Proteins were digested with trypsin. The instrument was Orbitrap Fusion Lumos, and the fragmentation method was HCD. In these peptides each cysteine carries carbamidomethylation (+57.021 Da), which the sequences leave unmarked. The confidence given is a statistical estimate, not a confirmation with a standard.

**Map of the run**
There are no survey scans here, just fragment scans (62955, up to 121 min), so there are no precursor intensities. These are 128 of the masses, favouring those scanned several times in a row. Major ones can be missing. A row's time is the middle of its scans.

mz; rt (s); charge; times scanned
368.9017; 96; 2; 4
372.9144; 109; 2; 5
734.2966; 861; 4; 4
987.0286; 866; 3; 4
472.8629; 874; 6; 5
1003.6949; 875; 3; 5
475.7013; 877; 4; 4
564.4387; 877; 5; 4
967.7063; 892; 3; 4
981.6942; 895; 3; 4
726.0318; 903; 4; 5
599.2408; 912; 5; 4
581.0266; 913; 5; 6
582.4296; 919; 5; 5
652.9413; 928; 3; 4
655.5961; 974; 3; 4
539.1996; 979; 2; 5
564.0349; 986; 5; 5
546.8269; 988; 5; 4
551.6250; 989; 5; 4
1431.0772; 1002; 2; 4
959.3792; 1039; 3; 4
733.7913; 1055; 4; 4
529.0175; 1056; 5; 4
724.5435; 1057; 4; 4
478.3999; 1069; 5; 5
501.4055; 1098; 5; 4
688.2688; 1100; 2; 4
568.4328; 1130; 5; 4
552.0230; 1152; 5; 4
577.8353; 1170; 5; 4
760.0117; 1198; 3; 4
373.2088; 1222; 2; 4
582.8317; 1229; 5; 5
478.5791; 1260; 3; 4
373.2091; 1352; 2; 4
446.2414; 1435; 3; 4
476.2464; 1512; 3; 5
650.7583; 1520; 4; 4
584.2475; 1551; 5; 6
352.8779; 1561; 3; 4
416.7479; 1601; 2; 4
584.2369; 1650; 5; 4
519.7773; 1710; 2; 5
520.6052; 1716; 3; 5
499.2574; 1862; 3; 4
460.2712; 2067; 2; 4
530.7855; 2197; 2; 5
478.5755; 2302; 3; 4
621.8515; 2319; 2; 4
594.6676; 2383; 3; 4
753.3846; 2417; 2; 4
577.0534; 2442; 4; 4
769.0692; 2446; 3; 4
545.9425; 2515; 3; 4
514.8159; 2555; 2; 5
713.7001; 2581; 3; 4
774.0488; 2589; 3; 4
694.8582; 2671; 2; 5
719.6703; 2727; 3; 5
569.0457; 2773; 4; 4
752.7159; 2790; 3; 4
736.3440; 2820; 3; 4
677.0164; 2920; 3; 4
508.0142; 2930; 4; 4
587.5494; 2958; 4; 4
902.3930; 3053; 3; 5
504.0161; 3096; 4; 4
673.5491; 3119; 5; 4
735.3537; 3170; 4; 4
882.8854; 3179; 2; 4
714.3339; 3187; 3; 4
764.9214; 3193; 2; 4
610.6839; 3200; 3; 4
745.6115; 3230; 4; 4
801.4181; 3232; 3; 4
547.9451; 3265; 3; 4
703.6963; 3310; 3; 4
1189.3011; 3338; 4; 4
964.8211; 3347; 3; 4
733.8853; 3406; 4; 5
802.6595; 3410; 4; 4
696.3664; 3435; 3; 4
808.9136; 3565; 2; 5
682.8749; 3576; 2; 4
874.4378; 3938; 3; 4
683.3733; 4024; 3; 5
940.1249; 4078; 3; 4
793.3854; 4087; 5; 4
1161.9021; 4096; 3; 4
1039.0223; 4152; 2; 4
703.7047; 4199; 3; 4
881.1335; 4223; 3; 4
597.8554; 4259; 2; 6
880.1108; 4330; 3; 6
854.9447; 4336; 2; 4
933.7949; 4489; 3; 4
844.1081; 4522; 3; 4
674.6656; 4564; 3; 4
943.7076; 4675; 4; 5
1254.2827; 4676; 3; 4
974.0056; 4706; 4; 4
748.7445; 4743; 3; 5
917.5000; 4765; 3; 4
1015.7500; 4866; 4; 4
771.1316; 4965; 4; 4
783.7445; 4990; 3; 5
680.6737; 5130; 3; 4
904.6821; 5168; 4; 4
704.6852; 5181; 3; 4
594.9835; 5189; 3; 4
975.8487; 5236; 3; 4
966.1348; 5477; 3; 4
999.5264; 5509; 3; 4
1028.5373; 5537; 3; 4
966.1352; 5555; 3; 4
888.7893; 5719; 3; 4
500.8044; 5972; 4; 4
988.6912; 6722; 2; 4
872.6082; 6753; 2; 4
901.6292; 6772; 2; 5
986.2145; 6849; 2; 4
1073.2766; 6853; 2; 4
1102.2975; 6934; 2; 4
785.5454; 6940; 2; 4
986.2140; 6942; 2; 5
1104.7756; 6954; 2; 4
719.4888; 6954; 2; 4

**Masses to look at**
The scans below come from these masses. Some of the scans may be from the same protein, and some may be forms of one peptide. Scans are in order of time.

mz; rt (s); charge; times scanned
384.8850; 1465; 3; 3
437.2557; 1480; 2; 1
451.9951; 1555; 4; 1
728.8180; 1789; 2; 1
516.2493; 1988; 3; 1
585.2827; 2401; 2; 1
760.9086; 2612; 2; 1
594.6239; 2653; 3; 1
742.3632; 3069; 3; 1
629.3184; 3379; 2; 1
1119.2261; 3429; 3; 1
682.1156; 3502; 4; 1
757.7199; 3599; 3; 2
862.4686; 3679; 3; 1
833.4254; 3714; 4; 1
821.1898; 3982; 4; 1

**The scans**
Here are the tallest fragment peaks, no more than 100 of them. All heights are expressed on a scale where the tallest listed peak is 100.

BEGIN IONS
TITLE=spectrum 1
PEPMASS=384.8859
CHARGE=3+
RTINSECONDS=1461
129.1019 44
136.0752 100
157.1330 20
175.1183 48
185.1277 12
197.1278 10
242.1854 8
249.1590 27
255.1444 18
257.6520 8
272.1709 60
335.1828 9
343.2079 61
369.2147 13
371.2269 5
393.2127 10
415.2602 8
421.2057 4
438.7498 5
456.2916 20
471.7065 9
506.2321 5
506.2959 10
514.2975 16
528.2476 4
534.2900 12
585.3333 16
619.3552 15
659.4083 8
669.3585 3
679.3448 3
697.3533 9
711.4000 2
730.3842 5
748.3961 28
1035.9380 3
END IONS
Top hit: YLKEYLAPR - 99%
Peak identities:
y1+ +R 175.1183
y2+ +P 272.1709
y3+ +A 343.2079
y4+ +L 456.2916
y5+ +Y 619.3552
y6+ +E 748.3961
y7++ +K 438.7498
b4+ 534.2900
b5+ +Y 697.3533
y2-NH3+ 255.1444
y6-H2O+ 730.3842
b5-H2O+ 679.3448
a2+ 249.1590
a4+ 506.2959
a5+ 669.3585
int. LA-CO 157.1330
int. LA 185.1277
int. LK 242.1854
int. LKE 371.2269
int. KEY 421.2057
immonium Y 136.0752

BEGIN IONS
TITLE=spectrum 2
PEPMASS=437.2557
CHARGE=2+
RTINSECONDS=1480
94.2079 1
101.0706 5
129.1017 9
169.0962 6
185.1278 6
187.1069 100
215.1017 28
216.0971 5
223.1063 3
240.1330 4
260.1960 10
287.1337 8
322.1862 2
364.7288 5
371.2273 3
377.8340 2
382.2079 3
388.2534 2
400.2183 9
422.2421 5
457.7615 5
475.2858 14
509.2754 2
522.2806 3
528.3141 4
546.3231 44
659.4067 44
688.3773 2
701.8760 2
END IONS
Top hit: DVIASQIK - 99%
Peak identities:
y2+ +IK 260.1960
y3+ +Q 388.2534
y4+ +S 475.2858
y5+ +A 546.3231
y6+ +I 659.4067
b2+ +DV 215.1017
y1-H2O+ 129.1017
y3-NH3+ 371.2273
y5-H2O+ 528.3141
a2+ 187.1069
int. IA 185.1278
int. SQ 216.0971
int. ASQ 287.1337
int. IASQ 400.2183
immonium Q 101.0706

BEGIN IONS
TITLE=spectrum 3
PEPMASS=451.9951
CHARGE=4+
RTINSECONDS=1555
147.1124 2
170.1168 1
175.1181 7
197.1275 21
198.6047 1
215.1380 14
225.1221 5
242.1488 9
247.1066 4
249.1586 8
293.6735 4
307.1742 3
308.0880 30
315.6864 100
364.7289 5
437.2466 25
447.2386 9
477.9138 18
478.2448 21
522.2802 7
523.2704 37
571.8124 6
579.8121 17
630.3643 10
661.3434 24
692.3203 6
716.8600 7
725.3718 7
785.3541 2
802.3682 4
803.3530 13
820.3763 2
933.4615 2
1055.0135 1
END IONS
Top hit: EIIQYIGDKDPTTRR - 99%
Peak identities:
y1+ +R 175.1181
y5+ 630.3643
y5++ 315.6864
y7++ +KD 437.2466
y9++ +GD 523.2704
y10++ +I 579.8121
y11++ +Y 661.3434
y12++ +Q 725.3718
y5-NH3++ 307.1742
y12-NH3++ 716.8600
b2-H2O+ 225.1221
a2+ 215.1380
int. IQ 242.1488

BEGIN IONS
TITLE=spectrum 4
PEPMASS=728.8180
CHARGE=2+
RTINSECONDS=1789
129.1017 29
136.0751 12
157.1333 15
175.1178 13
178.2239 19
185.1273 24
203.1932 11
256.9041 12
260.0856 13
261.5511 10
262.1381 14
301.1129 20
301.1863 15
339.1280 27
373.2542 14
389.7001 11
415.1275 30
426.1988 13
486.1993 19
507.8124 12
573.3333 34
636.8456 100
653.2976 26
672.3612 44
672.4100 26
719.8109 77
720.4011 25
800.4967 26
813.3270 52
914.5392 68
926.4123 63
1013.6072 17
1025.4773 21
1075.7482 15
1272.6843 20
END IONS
Top hit: QGDMVLCGSNYGR - 99%
Peak identities:
y1+ +R 175.1178
y6+ 653.2976
y7+ +C 813.3270
y8+ +L 926.4123
y9+ +V 1025.4773
b3+ +QGD 301.1129
b4-NH3+ 415.1275
prec-H2O++ 719.8109
immonium Y 136.0751
Apparently also in the isolation window: LASGDVNKVAEVVR (2+, m/z 728.91): b2+ 185.1273, y3+ 373.2542, y5+ 573.3333, y7+ 800.4967, y8+ 914.5392, y9+ 1013.6072, y12+ 1272.6843

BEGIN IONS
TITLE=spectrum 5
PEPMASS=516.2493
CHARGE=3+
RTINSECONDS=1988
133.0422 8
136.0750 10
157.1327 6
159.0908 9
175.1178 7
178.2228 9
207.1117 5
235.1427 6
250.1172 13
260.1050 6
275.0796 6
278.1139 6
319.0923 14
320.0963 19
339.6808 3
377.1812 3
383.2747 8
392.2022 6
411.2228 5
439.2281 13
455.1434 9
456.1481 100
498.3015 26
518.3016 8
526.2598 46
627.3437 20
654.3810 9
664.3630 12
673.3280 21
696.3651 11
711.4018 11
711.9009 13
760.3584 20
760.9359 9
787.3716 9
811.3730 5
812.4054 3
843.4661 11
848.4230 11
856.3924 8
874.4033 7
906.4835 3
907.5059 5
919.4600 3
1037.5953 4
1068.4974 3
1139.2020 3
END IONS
Top hit: RLLN[Deamidated]ECSFSYTR - 99%
Peak identities:
y1+ +R 175.1178
y3+ +YT 439.2281
y4+ +S 526.2598
y5+ +F 673.3280
y6+ +S 760.3584
b3+ +RLL 383.2747
b4+ +N[Deamidated] 498.3015
b5+ +E 627.3437
b6+ +C 787.3716
b7+ +S 874.4033
b7-H2O+ 856.3924
immonium C(cam) 133.0422
immonium Y 136.0750

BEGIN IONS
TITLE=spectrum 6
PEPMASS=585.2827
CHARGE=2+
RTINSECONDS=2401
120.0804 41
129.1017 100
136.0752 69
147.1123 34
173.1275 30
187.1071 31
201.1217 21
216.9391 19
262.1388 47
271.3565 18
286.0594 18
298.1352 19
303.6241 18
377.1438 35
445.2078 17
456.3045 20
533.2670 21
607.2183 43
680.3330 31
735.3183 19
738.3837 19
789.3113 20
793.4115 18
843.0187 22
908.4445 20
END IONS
Top hit: FNDLFESAAR - 90%
Peak identities:
y5+ 533.2670
y6+ +F 680.3330
y7+ +L 793.4115
y8+ +D 908.4445
b3+ +FND 377.1438
immonium F 120.0804

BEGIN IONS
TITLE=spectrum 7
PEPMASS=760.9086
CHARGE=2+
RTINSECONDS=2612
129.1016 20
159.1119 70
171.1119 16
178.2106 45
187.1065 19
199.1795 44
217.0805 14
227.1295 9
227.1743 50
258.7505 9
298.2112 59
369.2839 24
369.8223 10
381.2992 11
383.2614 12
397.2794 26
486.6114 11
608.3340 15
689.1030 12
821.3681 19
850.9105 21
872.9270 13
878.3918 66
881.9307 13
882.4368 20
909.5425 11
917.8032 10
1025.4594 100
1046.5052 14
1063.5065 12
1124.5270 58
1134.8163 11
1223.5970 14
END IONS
Top hit: LIAVVFGTNSEQSR - 90%
Peak identities:
y7+ 821.3681
y8+ +G 878.3918
y9+ +F 1025.4594
y10+ +V 1124.5270
y11+ +V 1223.5970
b2+ +LI 227.1743
b3+ +A 298.2112
b4+ +V 397.2794
a2+ 199.1795
a4+ 369.2839
int. AV 171.1119
int. SE 217.0805
int. IAVV 383.2614

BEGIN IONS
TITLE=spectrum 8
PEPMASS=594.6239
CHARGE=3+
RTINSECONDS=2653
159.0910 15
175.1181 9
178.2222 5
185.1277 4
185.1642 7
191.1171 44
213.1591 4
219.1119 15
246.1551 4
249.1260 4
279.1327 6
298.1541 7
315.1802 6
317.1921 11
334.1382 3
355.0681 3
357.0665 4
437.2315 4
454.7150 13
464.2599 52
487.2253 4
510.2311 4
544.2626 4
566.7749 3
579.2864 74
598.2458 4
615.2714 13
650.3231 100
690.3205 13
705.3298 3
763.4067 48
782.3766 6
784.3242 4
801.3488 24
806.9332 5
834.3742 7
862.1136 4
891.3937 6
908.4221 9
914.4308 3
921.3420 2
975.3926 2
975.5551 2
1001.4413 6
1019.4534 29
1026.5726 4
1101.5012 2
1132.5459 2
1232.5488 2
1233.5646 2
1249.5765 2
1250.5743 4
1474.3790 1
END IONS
Top hit: AFWKGDEGQLADFAAR - 99%
Peak identities:
y1+ +R 175.1181
y2+ +A 246.1551
y3+ +A 317.1921
y4+ +F 464.2599
y5+ +D 579.2864
y6+ +A 650.3231
y7+ +L 763.4067
y12+ 1249.5765
y14++ +WK 782.3766
b2+ +AF 219.1119
b6+ 705.3298
b7+ +E 834.3742
b8+ +G 891.3937
b9+ +Q 1019.4534
b9++ 510.2311
b10+ +L 1132.5459
b10++ 566.7749
y8-H2O++ 437.2315
y12-NH3+ 1232.5488
b9-H2O+ 1001.4413
a2+ 191.1171
int. LA 185.1277
int. WK 315.1802
int. ADF 334.1382
int. WKGD 487.2253
immonium W 159.0910
y12+ isotope 1250.5743

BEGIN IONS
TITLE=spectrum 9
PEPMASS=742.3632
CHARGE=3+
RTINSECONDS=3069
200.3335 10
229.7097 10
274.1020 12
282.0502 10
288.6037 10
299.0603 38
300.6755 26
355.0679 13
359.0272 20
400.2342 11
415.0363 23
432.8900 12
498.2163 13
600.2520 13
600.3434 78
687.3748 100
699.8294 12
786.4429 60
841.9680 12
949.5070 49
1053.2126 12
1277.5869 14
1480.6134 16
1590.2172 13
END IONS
Top hit: SADASYLAGPDDIYVSPSQIR - 90%
Peak identities:
y5+ 600.3434
y5++ 300.6755
y6+ +S 687.3748
y7+ +V 786.4429
y8+ +Y 949.5070
b3+ +SAD 274.1020

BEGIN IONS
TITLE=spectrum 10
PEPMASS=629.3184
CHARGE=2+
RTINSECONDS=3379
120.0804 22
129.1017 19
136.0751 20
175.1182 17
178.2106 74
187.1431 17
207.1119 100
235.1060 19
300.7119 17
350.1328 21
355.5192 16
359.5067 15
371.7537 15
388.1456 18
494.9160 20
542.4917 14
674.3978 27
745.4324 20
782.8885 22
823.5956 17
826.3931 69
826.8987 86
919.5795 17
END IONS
Top hit: SFDYAAAMILR - 90%
Peak identities:
y1+ +R 175.1182
y6+ 674.3978
y7+ +A 745.4324
b2+ +SF 235.1060
b3+ +D 350.1328
a2+ 207.1119
immonium F 120.0804
immonium Y 136.0751

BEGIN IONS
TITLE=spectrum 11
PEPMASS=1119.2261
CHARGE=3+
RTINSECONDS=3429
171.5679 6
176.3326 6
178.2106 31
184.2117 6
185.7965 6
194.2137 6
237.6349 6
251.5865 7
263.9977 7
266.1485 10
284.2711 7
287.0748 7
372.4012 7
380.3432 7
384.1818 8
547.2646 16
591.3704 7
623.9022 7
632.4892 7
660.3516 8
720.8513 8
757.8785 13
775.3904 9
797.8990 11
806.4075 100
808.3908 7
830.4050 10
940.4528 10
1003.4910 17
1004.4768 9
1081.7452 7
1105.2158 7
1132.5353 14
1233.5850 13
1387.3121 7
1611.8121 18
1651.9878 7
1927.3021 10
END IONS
Top hit: EYPNVNIQIQAAGSSTAPPALTEGTANLGPMSR - 90%
Peak identities:
y5+ 547.2646
y6+ +L 660.3516
y10+ 1003.4910
y11+ +E 1132.5353
y12+ +T 1233.5850
y15++ +PAL 757.8785
y16+ +P 1611.8121
y16++ 806.4075
b7+ 830.4050
y16-NH3++ 797.8990
b8-H2O+ 940.4528
int. APP 266.1485

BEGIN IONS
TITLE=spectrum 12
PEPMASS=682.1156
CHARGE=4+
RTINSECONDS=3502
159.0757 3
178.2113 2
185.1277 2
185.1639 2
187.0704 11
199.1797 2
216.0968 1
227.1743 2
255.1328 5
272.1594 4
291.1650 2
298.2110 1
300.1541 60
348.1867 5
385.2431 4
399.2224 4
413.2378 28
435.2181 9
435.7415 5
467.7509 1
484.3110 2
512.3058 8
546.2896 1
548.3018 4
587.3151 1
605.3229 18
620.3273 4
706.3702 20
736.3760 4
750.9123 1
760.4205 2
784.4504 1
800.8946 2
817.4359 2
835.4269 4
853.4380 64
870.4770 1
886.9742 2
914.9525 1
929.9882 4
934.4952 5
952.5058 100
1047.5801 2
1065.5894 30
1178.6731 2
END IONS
Top hit: TNLDKLVIDLETNGTLDPEEAIRR - 90%
Peak identities:
y7+ 870.4770
y7++ 435.7415
y13++ 736.3760
y14++ +E 800.8946
y16++ +DL 914.9525
b2+ +TN 216.0968
b7+ 784.4504
Apparently also in the isolation window: DALIVFTGLSGSGK (2+, m/z 682.87): b2+ 187.0704, y3+ 291.1650, b3+ 300.1541, y4+ 348.1867, b4+ 413.2378, y5+ 435.2181, b5+ 512.3058, y6+ 548.3018, y7+ 605.3229, y8+ 706.3702, b7+ 760.4205, y9+ 853.4380, y10+ 952.5058, y11+ 1065.5894, y12+ 1178.6731

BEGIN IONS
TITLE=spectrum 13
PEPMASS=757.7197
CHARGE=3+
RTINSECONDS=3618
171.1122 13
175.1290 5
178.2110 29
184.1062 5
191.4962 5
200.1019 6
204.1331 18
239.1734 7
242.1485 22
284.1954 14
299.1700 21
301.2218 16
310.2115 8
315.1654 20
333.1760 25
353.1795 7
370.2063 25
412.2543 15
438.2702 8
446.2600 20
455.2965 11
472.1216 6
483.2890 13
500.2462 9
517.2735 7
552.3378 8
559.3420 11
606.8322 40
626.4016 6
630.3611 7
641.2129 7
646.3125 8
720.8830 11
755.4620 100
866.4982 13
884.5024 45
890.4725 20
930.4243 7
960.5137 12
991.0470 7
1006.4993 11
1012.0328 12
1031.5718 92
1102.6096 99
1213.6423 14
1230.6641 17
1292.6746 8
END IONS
Top hit: VAEIAGEYLRKGSQCYIEGK - 90%
Peak identities:
y2+ +GK 204.1331
y3+ +E 333.1760
y4+ +I 446.2600
b2+ +VA 171.1122
y3-H2O+ 315.1654
b11-NH3+ 1213.6423
b11-H2O++ 606.8322
int. IAG 242.1485

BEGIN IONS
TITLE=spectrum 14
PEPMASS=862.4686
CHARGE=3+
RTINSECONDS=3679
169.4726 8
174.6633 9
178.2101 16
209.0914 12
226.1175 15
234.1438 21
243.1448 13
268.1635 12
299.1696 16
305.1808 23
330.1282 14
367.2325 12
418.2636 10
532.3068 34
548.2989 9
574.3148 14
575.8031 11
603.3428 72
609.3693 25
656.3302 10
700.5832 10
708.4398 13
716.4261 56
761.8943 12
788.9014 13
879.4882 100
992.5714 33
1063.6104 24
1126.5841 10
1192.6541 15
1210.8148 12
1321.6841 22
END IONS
Top hit: NKPVAVVGGGNTAVEEALYLANIASK - 99%
Peak identities:
y2+ +SK 234.1438
y3+ +A 305.1808
y4+ +I 418.2636
y5+ +N 532.3068
y6+ +A 603.3428
y7+ +L 716.4261
y9+ +LY 992.5714
y10+ +A 1063.6104
y11+ +E 1192.6541
y12+ +E 1321.6841
b2+ +NK 243.1448
b6+ 609.3693
b7+ +V 708.4398
b16++ 761.8943
b2-NH3+ 226.1175
b13-H2O++ 574.3148
b17-NH3++ 788.9014
int. PVA 268.1635
int. LAN 299.1696
int. EEA 330.1282
int. PVAV 367.2325

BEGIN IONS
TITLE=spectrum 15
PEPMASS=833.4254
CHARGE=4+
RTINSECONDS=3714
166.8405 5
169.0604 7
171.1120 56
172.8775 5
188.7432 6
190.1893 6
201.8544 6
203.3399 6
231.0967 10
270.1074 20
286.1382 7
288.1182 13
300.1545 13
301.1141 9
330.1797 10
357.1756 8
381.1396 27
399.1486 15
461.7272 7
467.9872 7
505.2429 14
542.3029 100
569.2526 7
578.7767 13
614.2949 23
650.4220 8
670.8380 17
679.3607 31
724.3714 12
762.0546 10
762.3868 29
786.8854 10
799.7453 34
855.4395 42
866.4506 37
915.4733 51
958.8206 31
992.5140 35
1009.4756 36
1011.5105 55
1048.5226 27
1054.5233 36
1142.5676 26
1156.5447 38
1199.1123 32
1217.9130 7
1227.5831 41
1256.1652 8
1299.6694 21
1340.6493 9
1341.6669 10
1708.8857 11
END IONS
Top hit: AVEGTEFSILNDAFKGPTLIAFSNEHPGAAAR - 99%
Peak identities:
y6+ 542.3029
y7+ +H 679.3607
y9++ +NE 461.7272
y10+ +S 1009.4756
y10++ 505.2429
y11+ +F 1156.5447
y11++ 578.7767
y12+ +A 1227.5831
y12++ 614.2949
y13++ +I 670.8380
y19++ 992.5140
y22++ +NDA 1142.5676
y22+++ 762.0546
y23++ +L 1199.1123
y23+++ 799.7453
y25+++ +SI 866.4506
y26+++ +F 915.4733
b2+ +AV 171.1120
b3+ +E 300.1545
b4+ +G 357.1756
b6-H2O+ 569.2526
int. TE 231.0967
int. EGT-H2O 270.1074
int. VEG 286.1382
int. EGT 288.1182
int. NDA 301.1141

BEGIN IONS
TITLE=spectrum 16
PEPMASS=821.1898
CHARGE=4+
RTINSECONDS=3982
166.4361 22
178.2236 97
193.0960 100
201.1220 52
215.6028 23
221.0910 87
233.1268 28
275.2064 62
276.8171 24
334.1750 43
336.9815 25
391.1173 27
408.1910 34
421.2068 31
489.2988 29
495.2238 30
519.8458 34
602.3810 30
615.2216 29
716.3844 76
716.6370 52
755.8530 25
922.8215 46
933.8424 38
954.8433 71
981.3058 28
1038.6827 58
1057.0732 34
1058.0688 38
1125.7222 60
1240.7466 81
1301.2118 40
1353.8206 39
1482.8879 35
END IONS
Top hit: not identified

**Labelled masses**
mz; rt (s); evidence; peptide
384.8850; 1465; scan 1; YLKEYLAPR
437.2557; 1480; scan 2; DVIASQIK
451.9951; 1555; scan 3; EIIQYIGDKDPTTRR
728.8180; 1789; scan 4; QGDMVLCGSNYGR
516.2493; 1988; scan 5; RLLN[Deamidated]ECSFSYTR
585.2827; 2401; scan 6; FNDLFESAAR
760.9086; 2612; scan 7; LIAVVFGTNSEQSR
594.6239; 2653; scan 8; AFWKGDEGQLADFAAR
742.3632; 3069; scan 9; SADASYLAGPDDIYVSPSQIR
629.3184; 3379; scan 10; SFDYAAAMILR
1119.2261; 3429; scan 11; EYPNVNIQIQAAGSSTAPPALTEGTANLGPMSR
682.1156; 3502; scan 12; TNLDKLVIDLETNGTLDPEEAIRR
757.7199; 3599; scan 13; VAEIAGEYLRKGSQCYIEGK
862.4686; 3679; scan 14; NKPVAVVGGGNTAVEEALYLANIASK
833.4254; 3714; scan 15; AVEGTEFSILNDAFKGPTLIAFSNEHPGAAAR
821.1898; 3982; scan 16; unlabelled